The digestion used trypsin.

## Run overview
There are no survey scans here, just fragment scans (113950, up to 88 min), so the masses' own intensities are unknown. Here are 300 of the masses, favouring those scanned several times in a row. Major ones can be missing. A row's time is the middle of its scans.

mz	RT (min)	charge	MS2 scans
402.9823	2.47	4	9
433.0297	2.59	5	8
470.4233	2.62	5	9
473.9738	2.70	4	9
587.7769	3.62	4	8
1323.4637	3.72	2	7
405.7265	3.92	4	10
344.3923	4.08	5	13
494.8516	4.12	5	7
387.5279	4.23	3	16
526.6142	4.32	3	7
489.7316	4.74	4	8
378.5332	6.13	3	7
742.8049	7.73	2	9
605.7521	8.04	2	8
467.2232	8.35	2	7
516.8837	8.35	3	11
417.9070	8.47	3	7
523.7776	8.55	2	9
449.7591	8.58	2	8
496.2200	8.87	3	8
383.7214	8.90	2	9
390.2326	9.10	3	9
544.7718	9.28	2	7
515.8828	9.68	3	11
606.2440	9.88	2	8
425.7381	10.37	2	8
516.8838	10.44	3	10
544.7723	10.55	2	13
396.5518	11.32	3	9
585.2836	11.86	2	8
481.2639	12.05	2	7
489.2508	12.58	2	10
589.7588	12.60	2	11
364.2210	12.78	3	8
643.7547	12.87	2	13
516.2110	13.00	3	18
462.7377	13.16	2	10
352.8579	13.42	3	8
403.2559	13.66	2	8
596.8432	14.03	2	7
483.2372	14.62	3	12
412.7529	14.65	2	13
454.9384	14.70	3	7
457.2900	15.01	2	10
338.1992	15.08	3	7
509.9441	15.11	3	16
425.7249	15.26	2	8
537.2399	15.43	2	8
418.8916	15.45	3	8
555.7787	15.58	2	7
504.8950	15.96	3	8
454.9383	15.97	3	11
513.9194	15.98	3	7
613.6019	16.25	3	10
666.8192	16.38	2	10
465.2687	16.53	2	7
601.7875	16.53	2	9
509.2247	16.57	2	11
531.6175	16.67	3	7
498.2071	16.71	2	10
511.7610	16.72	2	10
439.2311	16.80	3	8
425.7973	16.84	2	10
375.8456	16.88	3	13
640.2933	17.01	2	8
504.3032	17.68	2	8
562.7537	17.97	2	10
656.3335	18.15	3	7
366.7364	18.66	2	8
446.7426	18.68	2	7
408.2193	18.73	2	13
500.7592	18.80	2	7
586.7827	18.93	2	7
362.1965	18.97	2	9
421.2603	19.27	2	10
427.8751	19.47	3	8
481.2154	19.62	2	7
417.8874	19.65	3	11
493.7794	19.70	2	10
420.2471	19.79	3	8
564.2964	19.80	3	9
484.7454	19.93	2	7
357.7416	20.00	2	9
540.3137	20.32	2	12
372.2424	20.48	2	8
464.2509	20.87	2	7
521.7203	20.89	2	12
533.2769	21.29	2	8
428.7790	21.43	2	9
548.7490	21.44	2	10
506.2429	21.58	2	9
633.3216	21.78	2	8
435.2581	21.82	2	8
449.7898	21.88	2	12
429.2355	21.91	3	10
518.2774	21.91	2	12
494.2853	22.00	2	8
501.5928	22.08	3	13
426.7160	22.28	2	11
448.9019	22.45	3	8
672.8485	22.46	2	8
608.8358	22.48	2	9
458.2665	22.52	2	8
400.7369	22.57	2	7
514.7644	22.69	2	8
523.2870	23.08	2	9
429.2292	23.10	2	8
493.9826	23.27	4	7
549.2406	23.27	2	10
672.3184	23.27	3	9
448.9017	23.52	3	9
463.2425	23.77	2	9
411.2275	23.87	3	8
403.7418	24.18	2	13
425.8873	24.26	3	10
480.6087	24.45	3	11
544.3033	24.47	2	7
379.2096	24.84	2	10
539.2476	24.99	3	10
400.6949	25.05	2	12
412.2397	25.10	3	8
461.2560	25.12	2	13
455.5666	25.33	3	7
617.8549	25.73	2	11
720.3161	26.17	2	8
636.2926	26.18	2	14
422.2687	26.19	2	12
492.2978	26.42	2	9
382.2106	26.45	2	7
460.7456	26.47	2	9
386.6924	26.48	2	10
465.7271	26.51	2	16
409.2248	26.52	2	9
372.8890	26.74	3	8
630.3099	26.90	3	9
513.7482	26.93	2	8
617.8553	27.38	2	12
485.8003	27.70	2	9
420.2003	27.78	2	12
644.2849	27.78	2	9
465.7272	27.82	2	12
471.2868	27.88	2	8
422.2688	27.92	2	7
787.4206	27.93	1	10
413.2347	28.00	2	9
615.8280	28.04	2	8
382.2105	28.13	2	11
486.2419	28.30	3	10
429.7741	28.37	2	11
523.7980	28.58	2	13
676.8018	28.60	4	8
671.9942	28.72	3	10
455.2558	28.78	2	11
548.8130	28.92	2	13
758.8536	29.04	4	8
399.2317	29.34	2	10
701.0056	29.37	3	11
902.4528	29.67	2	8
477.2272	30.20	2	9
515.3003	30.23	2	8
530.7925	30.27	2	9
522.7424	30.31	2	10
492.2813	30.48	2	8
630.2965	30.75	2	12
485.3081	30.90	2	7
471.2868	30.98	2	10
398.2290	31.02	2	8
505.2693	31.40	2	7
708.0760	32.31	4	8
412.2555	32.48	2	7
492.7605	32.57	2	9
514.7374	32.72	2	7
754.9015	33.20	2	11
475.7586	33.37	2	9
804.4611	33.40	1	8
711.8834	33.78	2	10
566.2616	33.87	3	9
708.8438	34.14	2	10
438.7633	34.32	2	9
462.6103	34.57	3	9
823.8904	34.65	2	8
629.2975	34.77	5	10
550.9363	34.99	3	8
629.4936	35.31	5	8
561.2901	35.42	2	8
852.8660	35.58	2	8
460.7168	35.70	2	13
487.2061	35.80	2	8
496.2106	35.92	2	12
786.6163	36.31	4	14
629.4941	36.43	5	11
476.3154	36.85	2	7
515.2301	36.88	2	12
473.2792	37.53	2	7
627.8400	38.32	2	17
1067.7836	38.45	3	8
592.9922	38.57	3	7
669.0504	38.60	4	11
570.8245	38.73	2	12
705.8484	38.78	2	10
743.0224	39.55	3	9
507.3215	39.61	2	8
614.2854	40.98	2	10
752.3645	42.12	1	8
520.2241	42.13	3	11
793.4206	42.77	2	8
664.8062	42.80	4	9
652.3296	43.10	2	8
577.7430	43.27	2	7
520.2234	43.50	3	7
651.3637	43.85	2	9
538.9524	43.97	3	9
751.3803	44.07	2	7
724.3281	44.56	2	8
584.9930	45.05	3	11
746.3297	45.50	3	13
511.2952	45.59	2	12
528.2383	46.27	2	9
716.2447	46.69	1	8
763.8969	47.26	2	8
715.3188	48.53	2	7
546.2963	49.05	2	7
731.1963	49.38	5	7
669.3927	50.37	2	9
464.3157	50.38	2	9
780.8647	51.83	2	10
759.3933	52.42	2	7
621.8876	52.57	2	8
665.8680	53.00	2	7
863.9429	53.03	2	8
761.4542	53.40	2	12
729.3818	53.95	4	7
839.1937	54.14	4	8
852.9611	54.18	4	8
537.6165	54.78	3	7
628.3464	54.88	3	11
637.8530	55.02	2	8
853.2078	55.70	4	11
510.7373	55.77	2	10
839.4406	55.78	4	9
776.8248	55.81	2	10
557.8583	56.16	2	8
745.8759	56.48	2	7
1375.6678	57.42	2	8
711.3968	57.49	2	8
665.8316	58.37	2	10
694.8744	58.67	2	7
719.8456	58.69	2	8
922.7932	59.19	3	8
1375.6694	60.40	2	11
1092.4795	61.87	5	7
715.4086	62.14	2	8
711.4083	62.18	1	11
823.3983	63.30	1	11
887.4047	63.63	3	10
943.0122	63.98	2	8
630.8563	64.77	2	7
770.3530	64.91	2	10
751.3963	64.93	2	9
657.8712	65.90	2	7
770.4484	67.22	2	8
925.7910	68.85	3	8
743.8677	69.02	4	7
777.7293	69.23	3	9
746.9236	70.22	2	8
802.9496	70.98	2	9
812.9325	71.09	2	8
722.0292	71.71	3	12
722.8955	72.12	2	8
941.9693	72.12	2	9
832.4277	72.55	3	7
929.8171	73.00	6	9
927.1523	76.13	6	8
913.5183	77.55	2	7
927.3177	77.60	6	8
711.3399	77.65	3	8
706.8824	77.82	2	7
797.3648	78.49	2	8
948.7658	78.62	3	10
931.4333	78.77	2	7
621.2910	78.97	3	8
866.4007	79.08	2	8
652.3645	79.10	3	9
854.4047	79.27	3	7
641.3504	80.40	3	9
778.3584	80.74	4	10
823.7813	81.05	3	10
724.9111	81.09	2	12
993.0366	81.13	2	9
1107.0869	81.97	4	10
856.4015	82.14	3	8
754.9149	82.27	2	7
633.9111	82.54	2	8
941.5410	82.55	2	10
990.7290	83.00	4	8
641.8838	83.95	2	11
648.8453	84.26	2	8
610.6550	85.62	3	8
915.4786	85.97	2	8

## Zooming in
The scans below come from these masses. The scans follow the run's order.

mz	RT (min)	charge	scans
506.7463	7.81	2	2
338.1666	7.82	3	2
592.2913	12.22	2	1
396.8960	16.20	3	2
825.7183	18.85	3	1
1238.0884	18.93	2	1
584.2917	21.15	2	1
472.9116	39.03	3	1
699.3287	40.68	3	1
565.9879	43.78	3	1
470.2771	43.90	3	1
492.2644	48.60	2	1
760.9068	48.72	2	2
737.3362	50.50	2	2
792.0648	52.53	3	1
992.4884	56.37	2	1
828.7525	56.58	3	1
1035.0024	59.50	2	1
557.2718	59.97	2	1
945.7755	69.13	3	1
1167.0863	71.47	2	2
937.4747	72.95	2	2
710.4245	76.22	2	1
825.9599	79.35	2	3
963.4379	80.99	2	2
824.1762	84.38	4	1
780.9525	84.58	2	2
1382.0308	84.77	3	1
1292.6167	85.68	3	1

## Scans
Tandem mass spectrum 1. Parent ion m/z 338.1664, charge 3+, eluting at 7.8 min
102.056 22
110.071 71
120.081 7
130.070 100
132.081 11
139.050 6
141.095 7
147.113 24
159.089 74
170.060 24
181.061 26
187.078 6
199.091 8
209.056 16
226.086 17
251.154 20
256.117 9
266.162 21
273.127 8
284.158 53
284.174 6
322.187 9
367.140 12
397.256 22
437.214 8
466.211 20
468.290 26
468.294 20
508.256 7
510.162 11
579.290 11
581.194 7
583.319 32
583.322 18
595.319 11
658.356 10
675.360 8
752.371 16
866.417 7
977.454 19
Matched peaks:
ion	m/z
a1	102.056
imm H	110.071
y1	147.113
imm W	159.089
b2-18	226.086
y2-18	266.162
y2	284.174
int. ALH	322.187
y3	397.256
int. DALH	437.214
y4	468.294
y5	583.319
y6-17	752.371
y7-17	866.417
Putative peptide: ENWDALHK - 0.99

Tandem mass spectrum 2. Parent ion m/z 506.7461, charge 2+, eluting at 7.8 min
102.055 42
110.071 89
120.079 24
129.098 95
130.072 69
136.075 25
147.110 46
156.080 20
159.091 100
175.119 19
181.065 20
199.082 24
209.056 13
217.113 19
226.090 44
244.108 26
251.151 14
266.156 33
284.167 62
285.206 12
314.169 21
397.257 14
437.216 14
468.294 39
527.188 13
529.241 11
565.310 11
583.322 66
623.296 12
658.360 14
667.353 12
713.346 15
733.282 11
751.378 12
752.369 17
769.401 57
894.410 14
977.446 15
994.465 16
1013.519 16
Same neutral mass as scan 1, at another charge and at about the same time. The peaks in common include scan 1's y3, y4 and y5.
Matched peaks:
ion	m/z
a1	102.055
imm H	110.071
imm W	159.091
int. LH	251.151
y3	397.257
int. DALH	437.216
y4	468.294
b4-18	527.188
y5-18	565.310
y5	583.322
y6-17	752.369
y6	769.401
Putative peptide: ENWDALHK - 0.99

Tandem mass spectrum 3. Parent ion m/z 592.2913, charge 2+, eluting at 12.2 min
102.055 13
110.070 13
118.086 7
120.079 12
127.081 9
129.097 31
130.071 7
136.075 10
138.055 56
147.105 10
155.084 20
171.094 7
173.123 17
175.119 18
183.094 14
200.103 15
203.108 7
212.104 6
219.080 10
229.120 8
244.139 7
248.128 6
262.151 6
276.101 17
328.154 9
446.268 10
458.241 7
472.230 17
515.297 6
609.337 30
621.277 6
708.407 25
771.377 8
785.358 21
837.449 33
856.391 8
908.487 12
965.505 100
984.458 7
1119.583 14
Matched peaks:
ion	m/z
imm E	102.055
imm Y	136.075
y1	175.119
b3-64	212.104
b2	219.080
int. EV	229.120
y2-18	244.139
y2	262.151
b3	276.101
y4	446.268
y5	609.337
y6	708.407
y7	837.449
y8	908.487
y9	965.505
Putative peptide: AM(ox)GAEVYAISR - 0.99

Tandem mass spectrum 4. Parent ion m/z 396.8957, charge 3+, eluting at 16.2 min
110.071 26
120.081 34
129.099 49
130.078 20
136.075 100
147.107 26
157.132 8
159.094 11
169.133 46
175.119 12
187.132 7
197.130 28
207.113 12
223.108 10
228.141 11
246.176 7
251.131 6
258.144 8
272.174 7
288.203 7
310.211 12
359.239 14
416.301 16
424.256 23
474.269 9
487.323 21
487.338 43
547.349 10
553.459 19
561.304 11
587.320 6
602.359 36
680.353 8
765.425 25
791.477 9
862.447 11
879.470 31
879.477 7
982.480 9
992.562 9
Matched peaks:
ion	m/z
imm Y	136.075
a2	169.133
b2	197.130
b3	310.211
y3	416.301
b4	424.256
y4	487.338
b5	587.320
y5	602.359
y6	765.425
y7-17	862.447
y7	879.470
y8	992.562
Putative peptide: PVLNYDALRK - 0.99

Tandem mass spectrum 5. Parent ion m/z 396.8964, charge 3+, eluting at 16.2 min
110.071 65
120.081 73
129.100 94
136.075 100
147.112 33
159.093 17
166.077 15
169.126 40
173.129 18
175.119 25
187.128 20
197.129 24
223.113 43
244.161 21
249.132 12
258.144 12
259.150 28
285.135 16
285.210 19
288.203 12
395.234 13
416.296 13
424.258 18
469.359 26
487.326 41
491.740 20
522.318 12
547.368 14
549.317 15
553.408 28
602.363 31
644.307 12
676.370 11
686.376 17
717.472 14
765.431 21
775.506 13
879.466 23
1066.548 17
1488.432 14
Same precursor as scan 4 and at about the same time. Recurring here: scan 4's b2, b4, y3, y5, y6 and y7.
Matched peaks:
ion	m/z
imm Y	136.075
y1	147.112
b2	197.129
y3	416.296
b4	424.258
y4	487.326
y5	602.363
y6	765.431
y7	879.466
Putative peptide: PVLNYDALRK - 0.99

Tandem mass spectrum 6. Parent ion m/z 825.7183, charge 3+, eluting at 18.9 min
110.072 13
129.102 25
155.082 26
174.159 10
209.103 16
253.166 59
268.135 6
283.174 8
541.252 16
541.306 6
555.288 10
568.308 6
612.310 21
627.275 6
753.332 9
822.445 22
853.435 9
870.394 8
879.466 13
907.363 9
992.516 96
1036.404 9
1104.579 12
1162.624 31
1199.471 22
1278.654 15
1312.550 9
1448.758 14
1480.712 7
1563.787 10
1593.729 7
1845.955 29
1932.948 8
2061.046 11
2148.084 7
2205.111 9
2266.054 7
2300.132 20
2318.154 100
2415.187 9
Matched peaks:
ion	m/z
imm H	110.072
y1-18	129.102
b2	209.103
b5	541.252
b7	753.332
y8	907.363
y9	1036.404
y10	1199.471
y11	1312.550
y14	1593.729
y20	2266.054
Putative peptide: HAFANPDKPALIYEADDESENK isolated at M+1 - 0.90

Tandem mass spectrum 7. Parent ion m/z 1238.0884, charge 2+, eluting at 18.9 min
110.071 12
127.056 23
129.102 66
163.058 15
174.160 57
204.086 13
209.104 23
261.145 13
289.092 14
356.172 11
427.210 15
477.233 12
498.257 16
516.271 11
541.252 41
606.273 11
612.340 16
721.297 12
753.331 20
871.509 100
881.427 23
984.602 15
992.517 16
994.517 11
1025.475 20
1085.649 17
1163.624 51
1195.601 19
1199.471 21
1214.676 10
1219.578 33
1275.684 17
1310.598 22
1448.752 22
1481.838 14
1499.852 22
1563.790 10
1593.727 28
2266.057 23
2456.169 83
Matched peaks:
ion	m/z
imm H	110.071
y1-18	129.102
b2	209.104
b3	356.172
b4	427.210
y4	477.233
b5	541.252
y5	606.273
y6	721.297
b7	753.331
b8	881.427
y10	1199.471
b12	1275.684
y14	1593.727
y20	2266.057
Putative peptide: HAFANPDKPALIYEADDESENK isolated at M+1 - 0.90

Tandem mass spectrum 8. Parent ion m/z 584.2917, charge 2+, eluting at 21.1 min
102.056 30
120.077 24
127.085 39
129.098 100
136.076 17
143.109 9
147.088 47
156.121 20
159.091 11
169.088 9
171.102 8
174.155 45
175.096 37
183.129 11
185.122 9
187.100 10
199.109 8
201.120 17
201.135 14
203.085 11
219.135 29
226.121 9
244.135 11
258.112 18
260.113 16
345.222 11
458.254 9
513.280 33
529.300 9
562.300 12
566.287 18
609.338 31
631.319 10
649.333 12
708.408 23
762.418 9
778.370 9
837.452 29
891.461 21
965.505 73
Relative to scan 3, the neutral mass is about 16.00 Da lighter. Shared peaks include that scan's y5, y6, y7 and y9. Moved by the same mass: scan 3's b2 to 203.085.
Matched peaks:
ion	m/z
imm E	102.056
imm Y	136.076
b2	203.085
int. GAE	258.112
y5	609.338
y6	708.408
y7	837.452
y8-17	891.461
y9	965.505
Putative peptide: AMGAEVYAISR - 0.90

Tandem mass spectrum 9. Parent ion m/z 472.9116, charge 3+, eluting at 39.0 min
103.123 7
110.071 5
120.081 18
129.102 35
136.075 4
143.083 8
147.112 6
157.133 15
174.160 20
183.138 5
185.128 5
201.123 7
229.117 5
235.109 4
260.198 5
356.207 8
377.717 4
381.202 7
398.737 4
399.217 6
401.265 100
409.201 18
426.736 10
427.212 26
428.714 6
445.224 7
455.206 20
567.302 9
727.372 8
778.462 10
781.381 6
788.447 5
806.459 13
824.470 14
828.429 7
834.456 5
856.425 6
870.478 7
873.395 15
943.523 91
Matched peaks:
ion	m/z
imm H	110.071
imm F	120.081
y1-18	129.102
y1	147.112
a2	157.133
b2	185.128
y7^2	428.714
y6	727.372
y7	856.425
Putative peptide: ALLDFEIENSHK isolated at M+1 - 0.70

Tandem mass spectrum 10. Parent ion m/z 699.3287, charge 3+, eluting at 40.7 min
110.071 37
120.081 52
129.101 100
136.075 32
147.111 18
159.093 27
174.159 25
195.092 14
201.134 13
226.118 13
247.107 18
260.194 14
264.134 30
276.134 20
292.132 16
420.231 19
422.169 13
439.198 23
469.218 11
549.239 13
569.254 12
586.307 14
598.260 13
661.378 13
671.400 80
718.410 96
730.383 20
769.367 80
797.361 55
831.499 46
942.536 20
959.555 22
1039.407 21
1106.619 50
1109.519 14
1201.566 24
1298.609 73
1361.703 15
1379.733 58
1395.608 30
Matched peaks:
ion	m/z
imm H	110.071
imm Y	136.075
imm W	159.093
y2	260.194
b8-17^2	439.198
int. PGWQ	469.218
b5	569.254
int. PGWQE	598.260
a7	769.367
b7	797.361
y9	1201.566
y10	1298.609
Putative peptide: HGMKDEVPGWQEYYDKL isolated at M+1 - 0.70

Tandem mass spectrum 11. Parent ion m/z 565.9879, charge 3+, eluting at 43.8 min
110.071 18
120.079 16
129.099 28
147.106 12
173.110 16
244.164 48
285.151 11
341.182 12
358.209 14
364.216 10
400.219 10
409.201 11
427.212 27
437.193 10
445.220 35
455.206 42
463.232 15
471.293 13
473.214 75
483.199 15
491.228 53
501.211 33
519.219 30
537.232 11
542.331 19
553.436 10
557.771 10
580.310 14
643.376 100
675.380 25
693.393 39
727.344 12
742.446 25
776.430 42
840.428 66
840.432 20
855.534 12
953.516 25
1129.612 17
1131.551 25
Matched peaks:
ion	m/z
imm H	110.071
y2	244.164
y3-17	341.182
y3	358.209
int. TALN	400.219
y4	471.293
y5	542.331
b5	580.310
y6	643.376
b6-18	675.380
b6	693.393
y7	742.446
b7-64	776.430
b7	840.428
y8	855.534
b8	953.516
Putative peptide: LLHESLM(ox)LVTALNPK isolated at M+1 - 0.99

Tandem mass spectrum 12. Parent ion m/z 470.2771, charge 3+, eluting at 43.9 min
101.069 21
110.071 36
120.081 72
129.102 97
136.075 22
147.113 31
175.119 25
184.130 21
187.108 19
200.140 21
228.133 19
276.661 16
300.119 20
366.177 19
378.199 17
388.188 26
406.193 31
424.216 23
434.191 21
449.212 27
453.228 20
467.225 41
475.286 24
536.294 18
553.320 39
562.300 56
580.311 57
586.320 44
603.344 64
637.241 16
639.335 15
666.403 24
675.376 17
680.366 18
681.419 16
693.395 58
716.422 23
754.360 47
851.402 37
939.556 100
Matched peaks:
ion	m/z
imm H	110.071
y1-18	129.102
y1	147.113
b3	366.177
b4-18	449.212
b4	467.225
y4	475.286
b5-18	562.300
b5	580.311
y5-17	586.320
y5	603.344
b6-18	675.376
b6	693.395
y6	716.422
Putative peptide: DLHTLLIQTNIK - 0.99

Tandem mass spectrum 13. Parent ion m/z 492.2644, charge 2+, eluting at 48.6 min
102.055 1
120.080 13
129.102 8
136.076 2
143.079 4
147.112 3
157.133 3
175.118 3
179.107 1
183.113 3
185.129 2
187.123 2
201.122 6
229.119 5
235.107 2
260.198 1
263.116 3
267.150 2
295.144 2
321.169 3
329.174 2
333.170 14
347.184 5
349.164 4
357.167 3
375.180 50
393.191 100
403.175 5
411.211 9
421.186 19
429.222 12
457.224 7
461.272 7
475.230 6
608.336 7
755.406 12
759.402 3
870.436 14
Matched peaks:
ion	m/z
imm F	120.080
y1-18	129.102
y1	147.112
a2	201.122
b2	229.119
y2	260.198
y4	461.272
y5	608.336
y6	755.406
y7	870.436
Putative peptide: IDFFSNLK - 0.99

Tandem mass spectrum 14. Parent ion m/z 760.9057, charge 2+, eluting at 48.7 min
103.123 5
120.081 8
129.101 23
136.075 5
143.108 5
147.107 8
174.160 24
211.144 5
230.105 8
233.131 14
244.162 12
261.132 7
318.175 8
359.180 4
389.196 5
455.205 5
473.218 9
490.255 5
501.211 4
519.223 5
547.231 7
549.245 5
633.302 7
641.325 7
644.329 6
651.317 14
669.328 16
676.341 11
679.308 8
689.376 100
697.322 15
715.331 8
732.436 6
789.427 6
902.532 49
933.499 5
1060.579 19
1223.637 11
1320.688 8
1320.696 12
Matched peaks:
ion	m/z
y1-18	129.101
imm Y	136.075
y3	318.175
y5	490.255
y6	676.341
y7	789.427
y10	1060.579
y11	1223.637
y12	1320.696
Putative peptide: TVPYGTLIWATGNK - 0.99

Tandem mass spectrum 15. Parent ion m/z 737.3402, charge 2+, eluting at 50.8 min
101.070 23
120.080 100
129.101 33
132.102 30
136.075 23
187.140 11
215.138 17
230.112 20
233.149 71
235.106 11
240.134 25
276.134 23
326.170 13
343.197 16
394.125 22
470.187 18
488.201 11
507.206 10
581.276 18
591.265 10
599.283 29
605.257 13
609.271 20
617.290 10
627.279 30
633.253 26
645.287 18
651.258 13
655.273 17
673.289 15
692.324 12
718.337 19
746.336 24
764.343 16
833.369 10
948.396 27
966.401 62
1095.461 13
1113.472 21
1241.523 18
Matched peaks:
ion	m/z
imm Q	101.070
imm F	120.080
y1	132.102
imm Y	136.075
y2-18	215.138
int. QT	230.112
y2	233.149
b2-18	240.134
int. FQ	276.134
y3-18	343.197
int. DDY	394.125
b4-18	470.187
b4	488.201
int. DDYL	507.206
b5-18	633.253
b5	651.258
y6-18	692.324
b6-18	746.336
b6	764.343
b7-18	833.369
b8-18	948.396
b8	966.401
b9-18	1095.461
b9	1113.472
b10	1241.523
Putative peptide: EKDDYLSDFQTL - 0.99

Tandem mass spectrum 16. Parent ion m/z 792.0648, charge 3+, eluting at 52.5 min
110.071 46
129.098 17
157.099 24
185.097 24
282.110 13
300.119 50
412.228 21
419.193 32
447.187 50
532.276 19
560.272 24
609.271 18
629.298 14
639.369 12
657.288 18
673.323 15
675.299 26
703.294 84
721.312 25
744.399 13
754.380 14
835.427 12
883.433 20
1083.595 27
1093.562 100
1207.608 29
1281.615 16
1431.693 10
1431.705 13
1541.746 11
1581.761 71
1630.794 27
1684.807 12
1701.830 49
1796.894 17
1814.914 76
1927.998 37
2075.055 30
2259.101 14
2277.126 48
Matched peaks:
ion	m/z
imm H	110.071
a2	157.099
b3-18	282.110
b3	300.119
y3	412.228
a4	419.193
b4	447.187
a5	532.276
b5	560.272
b7	744.399
y6	754.380
y7	883.433
y9	1093.562
y10	1207.608
b12	1281.615
y12	1431.693
y13-18	1541.746
y14	1630.794
y15-17	1684.807
y15	1701.830
y16-18	1796.894
y16	1814.914
y17	1927.998
y18	2075.055
y20-18	2259.101
y20	2277.126
Putative peptide: PSDFILAAQSHNPIEDNLHQK - 0.99

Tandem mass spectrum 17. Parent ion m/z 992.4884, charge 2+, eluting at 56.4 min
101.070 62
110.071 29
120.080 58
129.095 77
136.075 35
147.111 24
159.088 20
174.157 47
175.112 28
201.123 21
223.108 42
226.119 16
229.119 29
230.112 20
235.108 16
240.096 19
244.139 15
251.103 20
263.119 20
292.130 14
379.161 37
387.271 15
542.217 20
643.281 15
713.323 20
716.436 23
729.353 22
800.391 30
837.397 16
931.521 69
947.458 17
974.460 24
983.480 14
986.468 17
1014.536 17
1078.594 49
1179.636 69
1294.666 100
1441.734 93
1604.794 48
Matched peaks:
ion	m/z
imm Q	101.070
imm F	120.080
imm Y	136.075
int. SI	201.123
a2	223.108
int. FS	235.108
b2	251.103
int. YQ	292.130
b3	379.161
y3	387.271
y6	716.436
y8	931.521
y9	1078.594
y10	1179.636
y11	1294.666
y12	1441.734
y13	1604.794
Putative peptide: SYQYFDTFSQESILVR isolated at M+1 - 0.90

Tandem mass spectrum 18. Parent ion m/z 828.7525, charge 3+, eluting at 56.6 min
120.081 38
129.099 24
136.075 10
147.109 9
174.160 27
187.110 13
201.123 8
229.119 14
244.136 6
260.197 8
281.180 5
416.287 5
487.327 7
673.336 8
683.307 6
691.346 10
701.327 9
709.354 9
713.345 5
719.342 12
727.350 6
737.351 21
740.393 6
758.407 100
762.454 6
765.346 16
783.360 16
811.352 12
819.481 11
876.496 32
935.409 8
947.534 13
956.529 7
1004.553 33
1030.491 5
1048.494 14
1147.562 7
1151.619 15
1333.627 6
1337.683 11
Matched peaks:
ion	m/z
imm F	120.081
imm Y	136.075
a2	201.123
b2	229.119
y2	260.197
y4	416.287
y5	487.327
y7	762.454
y8	819.481
y9	876.496
b10	935.409
y10	947.534
y11	1004.553
b11-18	1030.491
b11	1048.494
b12	1147.562
y12	1151.619
b14	1333.627
y14	1337.683
Putative peptide: VEYGSGPTSGLVGEFGAGGFQAGVIK - 0.99

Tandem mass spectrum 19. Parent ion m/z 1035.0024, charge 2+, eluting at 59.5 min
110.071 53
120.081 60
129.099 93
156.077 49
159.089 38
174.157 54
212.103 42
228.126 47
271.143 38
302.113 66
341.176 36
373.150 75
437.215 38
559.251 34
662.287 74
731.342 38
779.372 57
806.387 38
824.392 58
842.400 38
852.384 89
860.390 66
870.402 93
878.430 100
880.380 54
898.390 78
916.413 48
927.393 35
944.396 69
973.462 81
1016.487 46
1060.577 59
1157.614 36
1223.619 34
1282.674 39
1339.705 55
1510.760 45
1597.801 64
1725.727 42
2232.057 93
Matched peaks:
ion	m/z
b2	302.113
b3	373.150
b5	559.251
y5	731.342
y6	860.390
y7	973.462
y10	1282.674
y11	1339.705
y13	1510.760
y14	1597.801
Putative peptide: DWAVSGNGPLVLEYETYR - 0.99

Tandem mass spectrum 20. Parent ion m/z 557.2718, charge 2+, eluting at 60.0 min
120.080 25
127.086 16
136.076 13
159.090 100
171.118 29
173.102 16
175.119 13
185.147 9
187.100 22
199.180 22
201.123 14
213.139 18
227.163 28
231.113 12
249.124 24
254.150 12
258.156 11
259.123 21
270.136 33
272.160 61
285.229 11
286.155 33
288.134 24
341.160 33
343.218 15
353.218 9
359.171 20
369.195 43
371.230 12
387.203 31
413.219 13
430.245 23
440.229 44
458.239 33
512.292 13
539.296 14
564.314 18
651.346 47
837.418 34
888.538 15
Matched peaks:
ion	m/z
imm F	120.080
imm W	159.090
y1	175.119
a2	249.124
y2-18	286.155
y4	564.314
y5	651.346
y6	837.418
Putative peptide: EFWSFLER - 0.80

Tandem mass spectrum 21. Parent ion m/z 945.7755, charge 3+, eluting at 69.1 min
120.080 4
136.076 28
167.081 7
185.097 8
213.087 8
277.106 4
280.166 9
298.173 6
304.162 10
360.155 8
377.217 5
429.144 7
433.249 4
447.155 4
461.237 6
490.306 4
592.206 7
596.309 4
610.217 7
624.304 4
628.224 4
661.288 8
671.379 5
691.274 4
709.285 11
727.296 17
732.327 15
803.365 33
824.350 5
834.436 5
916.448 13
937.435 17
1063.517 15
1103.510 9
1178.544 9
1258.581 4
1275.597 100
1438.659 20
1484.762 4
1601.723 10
Matched peaks:
ion	m/z
imm F	120.080
imm Y	136.076
b2-64	213.087
y2	304.162
int. PDF	360.155
b4-18	447.155
int. TYVP	461.237
b5-18	610.217
int. PSIYY	624.304
b5	628.224
y5	661.288
int. PLPSIY	671.379
b6-18	709.285
b6	727.296
y6	732.327
y7	803.365
b7	824.350
y8	916.448
b8	937.435
y9	1063.517
b10-18	1103.510
y10	1178.544
y11-17	1258.581
y11	1275.597
y12	1438.659
y13	1601.723
Putative peptide: EM(ox)STYVPLPSIYYPDFIAANQDER - 0.99

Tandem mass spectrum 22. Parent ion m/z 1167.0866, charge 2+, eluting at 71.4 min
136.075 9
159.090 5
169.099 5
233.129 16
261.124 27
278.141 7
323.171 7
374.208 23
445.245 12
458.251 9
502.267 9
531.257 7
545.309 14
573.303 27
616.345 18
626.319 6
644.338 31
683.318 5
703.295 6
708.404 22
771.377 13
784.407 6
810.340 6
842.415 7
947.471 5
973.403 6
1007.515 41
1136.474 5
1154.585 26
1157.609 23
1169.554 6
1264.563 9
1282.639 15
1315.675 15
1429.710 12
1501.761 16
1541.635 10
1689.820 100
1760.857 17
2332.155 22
Matched peaks:
ion	m/z
imm Y	136.075
a2	233.129
b2	261.124
b3	374.208
b4	445.245
b5	502.267
a6	545.309
b6	573.303
a7	616.345
b7	644.338
int. PYFQF	683.318
y6	708.404
y9	1007.515
y10	1154.585
y11	1282.639
y12	1429.710
y14	1689.820
y15	1760.857
Putative peptide: PYLAGAAPYFQFPSDYGISLR - 0.99

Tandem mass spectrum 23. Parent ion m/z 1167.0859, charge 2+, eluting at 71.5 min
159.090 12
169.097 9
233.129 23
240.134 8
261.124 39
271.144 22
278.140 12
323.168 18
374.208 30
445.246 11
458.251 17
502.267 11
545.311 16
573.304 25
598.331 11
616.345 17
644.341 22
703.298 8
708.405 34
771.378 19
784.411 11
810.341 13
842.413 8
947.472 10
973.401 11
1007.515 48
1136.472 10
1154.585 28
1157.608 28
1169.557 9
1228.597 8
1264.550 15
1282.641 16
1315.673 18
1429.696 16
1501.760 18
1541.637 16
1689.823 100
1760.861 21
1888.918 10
The same precursor as scan 22 and at about the same time. Shared peaks include scan 22's b6, b7, y6, y9, y10, y11, y14 and y15.
Matched peaks:
ion	m/z
int. AP	169.097
a2	233.129
int. AAP	240.134
b2	261.124
b3	374.208
b4	445.246
b5	502.267
a6	545.311
b6	573.304
a7	616.345
b7	644.341
y6	708.405
y9	1007.515
y10	1154.585
y11	1282.641
y14	1689.823
y15	1760.861
y17	1888.918
Putative peptide: PYLAGAAPYFQFPSDYGISLR - 0.99

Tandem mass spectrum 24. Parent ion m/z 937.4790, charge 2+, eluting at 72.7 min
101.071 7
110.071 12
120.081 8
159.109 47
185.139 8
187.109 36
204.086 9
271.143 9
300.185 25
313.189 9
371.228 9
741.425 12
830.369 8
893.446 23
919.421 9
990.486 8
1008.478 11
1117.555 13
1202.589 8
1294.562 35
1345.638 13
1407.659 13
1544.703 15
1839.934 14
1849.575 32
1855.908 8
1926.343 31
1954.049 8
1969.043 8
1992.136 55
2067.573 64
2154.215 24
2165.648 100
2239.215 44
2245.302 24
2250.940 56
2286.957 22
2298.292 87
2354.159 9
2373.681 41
Matched peaks:
ion	m/z
imm Q	101.071
imm F	120.081
y6	741.425
y9	1117.555
Putative peptide: MLDLGNLFNDPELVQR - 0.60

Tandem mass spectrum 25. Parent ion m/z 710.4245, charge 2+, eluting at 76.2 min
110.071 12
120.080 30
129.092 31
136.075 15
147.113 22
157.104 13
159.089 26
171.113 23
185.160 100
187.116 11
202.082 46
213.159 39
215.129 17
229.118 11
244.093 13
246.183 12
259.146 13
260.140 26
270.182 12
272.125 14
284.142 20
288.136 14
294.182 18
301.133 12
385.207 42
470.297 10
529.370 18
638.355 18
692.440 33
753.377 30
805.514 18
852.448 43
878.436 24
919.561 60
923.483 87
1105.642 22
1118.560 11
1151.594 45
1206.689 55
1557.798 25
Matched peaks:
ion	m/z
imm Y	136.075
y1	147.113
imm W	159.089
b2	213.159
y2	246.183
y5	529.370
y6	692.440
y7	805.514
y8	919.561
y9	1105.642
y10	1206.689
Putative peptide: VITWNLYGLLVK isolated at M+1 - 0.99

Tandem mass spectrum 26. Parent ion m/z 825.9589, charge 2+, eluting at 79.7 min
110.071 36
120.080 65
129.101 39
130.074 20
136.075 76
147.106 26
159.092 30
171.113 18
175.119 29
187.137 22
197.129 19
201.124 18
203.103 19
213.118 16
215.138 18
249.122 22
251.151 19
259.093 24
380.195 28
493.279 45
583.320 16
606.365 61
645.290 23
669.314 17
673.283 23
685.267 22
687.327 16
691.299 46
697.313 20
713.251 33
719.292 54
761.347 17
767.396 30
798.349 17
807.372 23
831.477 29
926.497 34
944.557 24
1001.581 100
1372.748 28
Matched peaks:
ion	m/z
imm H	110.071
imm F	120.080
b2	251.151
b3	380.195
b4	493.279
b5	606.365
b7	831.477
b8	944.557
b9	1001.581
b12	1372.748
Putative peptide: LHEILPQLGIEEIF - 0.99

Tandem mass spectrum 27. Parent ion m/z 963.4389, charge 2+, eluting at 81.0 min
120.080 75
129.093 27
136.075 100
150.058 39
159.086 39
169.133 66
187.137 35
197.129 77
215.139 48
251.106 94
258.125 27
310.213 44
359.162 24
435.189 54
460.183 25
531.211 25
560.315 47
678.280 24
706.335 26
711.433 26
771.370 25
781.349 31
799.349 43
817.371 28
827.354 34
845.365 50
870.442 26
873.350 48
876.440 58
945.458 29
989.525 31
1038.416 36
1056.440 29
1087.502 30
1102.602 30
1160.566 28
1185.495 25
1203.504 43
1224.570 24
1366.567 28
Matched peaks:
ion	m/z
imm F	120.080
imm Y	136.075
y1	150.058
y2	251.106
int. PVL	310.213
int. AAEY	435.189
b5-18	460.183
b6-18	531.211
y5	560.315
b7	678.280
y7	870.442
b10-18	1038.416
b10	1056.440
b11-18	1185.495
b11	1203.504
b12	1366.567
Putative peptide: FGDSAAEYQSFYPVLTM - 0.90

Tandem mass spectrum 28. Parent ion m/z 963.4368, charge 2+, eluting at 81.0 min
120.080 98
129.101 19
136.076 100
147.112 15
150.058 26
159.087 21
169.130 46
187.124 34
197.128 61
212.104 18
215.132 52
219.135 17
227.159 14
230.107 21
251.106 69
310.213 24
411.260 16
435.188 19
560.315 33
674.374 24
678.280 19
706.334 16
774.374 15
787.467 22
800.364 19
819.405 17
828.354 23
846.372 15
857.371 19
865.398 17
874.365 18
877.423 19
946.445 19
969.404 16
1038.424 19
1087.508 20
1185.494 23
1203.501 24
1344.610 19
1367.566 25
The same precursor as scan 27 and at about the same time. The peaks in common include that scan's b7, b11, y1, y2 and y5.
Matched peaks:
ion	m/z
imm F	120.080
imm Y	136.076
y1	150.058
y2	251.106
int. PVL	310.213
int. PVLT	411.260
int. AAEY	435.188
y5	560.315
b7	678.280
b9	969.404
b10-18	1038.424
b11-18	1185.494
b11	1203.501
Putative peptide: FGDSAAEYQSFYPVLTM - 0.90

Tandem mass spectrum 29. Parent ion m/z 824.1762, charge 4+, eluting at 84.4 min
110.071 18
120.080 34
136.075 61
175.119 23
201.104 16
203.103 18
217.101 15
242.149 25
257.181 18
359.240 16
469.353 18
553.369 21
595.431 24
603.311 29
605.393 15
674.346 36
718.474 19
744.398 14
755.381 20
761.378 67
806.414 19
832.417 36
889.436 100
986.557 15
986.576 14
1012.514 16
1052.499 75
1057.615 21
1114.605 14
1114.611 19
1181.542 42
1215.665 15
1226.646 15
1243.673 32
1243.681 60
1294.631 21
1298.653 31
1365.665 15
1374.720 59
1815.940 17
Matched peaks:
ion	m/z
imm H	110.071
imm Y	136.075
y1	175.119
int. LGA	242.149
y3	359.240
y5	603.311
y6	674.346
y7	761.378
y8	832.417
y9	889.436
b10	986.576
y10	1052.499
b11	1057.615
y11	1181.542
b13-17	1226.646
b13	1243.681
y12	1294.631
y13	1365.665
b14	1374.720
b19	1815.940
Putative peptide: LLGAHIIGPNAGEMIAEAGLALEYGASAEDIAR - 0.99

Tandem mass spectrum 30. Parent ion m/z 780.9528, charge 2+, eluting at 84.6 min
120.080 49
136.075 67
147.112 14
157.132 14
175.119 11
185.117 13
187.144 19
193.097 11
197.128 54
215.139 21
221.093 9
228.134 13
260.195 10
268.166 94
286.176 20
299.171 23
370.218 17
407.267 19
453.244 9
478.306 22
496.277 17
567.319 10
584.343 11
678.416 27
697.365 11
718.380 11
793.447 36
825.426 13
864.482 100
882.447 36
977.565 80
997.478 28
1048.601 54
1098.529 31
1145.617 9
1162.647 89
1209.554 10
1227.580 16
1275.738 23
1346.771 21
Matched peaks:
ion	m/z
imm F	120.080
y1	147.112
a2	187.144
b2-18	197.128
b2	215.139
int. LN	228.134
y2	260.195
b3-18	268.166
b3	286.176
int. ALN	299.171
y3	407.267
y4	478.306
b5-17	496.277
b6-17	567.319
b6	584.343
y6	678.416
y7	793.447
y8	864.482
y9	977.565
y10	1048.601
y11-17	1145.617
y11	1162.647
y12	1275.738
y13	1346.771
Putative peptide: LTALNALADSLAFIK - 0.99

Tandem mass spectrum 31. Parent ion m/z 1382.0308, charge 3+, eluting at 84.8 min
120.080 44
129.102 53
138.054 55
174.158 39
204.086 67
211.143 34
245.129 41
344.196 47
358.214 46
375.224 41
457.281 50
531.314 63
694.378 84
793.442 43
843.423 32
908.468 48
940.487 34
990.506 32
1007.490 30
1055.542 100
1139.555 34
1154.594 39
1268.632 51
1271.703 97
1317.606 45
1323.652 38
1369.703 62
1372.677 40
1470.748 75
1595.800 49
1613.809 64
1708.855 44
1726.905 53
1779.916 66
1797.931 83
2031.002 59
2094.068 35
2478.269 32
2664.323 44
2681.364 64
Matched peaks:
ion	m/z
imm F	120.080
y1-18	129.102
b2	211.143
int. PF	245.129
int. PFV	344.196
b3	358.214
y3	375.224
b4	457.281
y5	531.314
y6	694.378
y7	793.442
y8	908.468
y18-17^2	1007.490
y9	1055.542
y10	1154.594
y12	1369.703
y13	1470.748
y18	2031.002
Putative peptide: IPFVKENLFFN(deam)HQLAVTNPVSNYTTNVFDVYGVIDK - 0.30; or IPFVKENLFFNHQLAVTN(deam)PVSNYTTNVFDVYGVIDK - 0.20; or IPFVKEN(deam)LFFNHQLAVTNPVSNYTTNVFDVYGVIDK - 0.20; or IPFVKENLFFNHQLAVTNPVSNYTTNVFDVYGVIDK isolated at M+1 - 0.10

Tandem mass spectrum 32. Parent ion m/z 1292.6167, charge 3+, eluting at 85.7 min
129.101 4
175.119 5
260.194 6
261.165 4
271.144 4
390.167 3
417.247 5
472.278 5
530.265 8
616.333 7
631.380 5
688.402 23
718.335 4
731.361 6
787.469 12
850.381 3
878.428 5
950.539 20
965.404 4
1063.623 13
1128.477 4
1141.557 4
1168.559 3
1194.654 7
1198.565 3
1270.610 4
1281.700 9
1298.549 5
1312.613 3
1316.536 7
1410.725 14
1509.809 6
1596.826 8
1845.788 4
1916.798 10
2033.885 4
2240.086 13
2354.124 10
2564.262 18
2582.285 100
Matched peaks:
ion	m/z
y1	175.119
int. PYE	390.167
y3	417.247
y5	631.380
y6	688.402
y7	787.469
b7	850.381
y8	950.539
b8	965.404
y9	1063.623
b9	1128.477
y10	1194.654
y11	1281.700
b11-18	1298.549
b11	1316.536
y12	1410.725
y13	1509.809
y14	1596.826
b16-18	1845.788
b17-18	1916.798
b18	2033.885
Putative peptide: M(ox)ALFQDQDYTSPYEGTAVMLSVESMLYVGTILER isolated at M+2 - 0.99

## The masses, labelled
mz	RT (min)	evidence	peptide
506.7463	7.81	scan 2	ENWDALHK
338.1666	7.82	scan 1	ENWDALHK
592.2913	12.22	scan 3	AM(ox)GAEVYAISR
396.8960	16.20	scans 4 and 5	PVLNYDALRK
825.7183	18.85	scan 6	HAFANPDKPALIYEADDESENK isolated at M+1
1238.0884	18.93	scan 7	HAFANPDKPALIYEADDESENK isolated at M+1
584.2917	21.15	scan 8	AMGAEVYAISR
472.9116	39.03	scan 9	ALLDFEIENSHK isolated at M+1 (uncertain)
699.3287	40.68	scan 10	HGMKDEVPGWQEYYDKL isolated at M+1 (uncertain)
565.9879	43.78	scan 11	LLHESLM(ox)LVTALNPK isolated at M+1
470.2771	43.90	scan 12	DLHTLLIQTNIK
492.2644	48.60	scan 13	IDFFSNLK
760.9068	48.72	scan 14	TVPYGTLIWATGNK
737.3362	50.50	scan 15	EKDDYLSDFQTL
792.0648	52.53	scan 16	PSDFILAAQSHNPIEDNLHQK
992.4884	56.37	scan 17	SYQYFDTFSQESILVR isolated at M+1
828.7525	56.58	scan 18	VEYGSGPTSGLVGEFGAGGFQAGVIK
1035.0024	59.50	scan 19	DWAVSGNGPLVLEYETYR
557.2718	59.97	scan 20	EFWSFLER (uncertain)
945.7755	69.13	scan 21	EM(ox)STYVPLPSIYYPDFIAANQDER
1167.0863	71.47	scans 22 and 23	PYLAGAAPYFQFPSDYGISLR
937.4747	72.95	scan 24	MLDLGNLFNDPELVQR (uncertain)
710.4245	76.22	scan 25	VITWNLYGLLVK isolated at M+1
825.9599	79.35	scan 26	LHEILPQLGIEEIF
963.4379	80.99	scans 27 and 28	FGDSAAEYQSFYPVLTM
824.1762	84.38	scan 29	LLGAHIIGPNAGEMIAEAGLALEYGASAEDIAR
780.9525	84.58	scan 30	LTALNALADSLAFIK
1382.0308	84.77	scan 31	IPFVKENLFFN(deam)HQLAVTNPVSNYTTNVFDVYGVIDK (only a guess)
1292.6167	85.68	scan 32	M(ox)ALFQDQDYTSPYEGTAVMLSVESMLYVGTILER isolated at M+2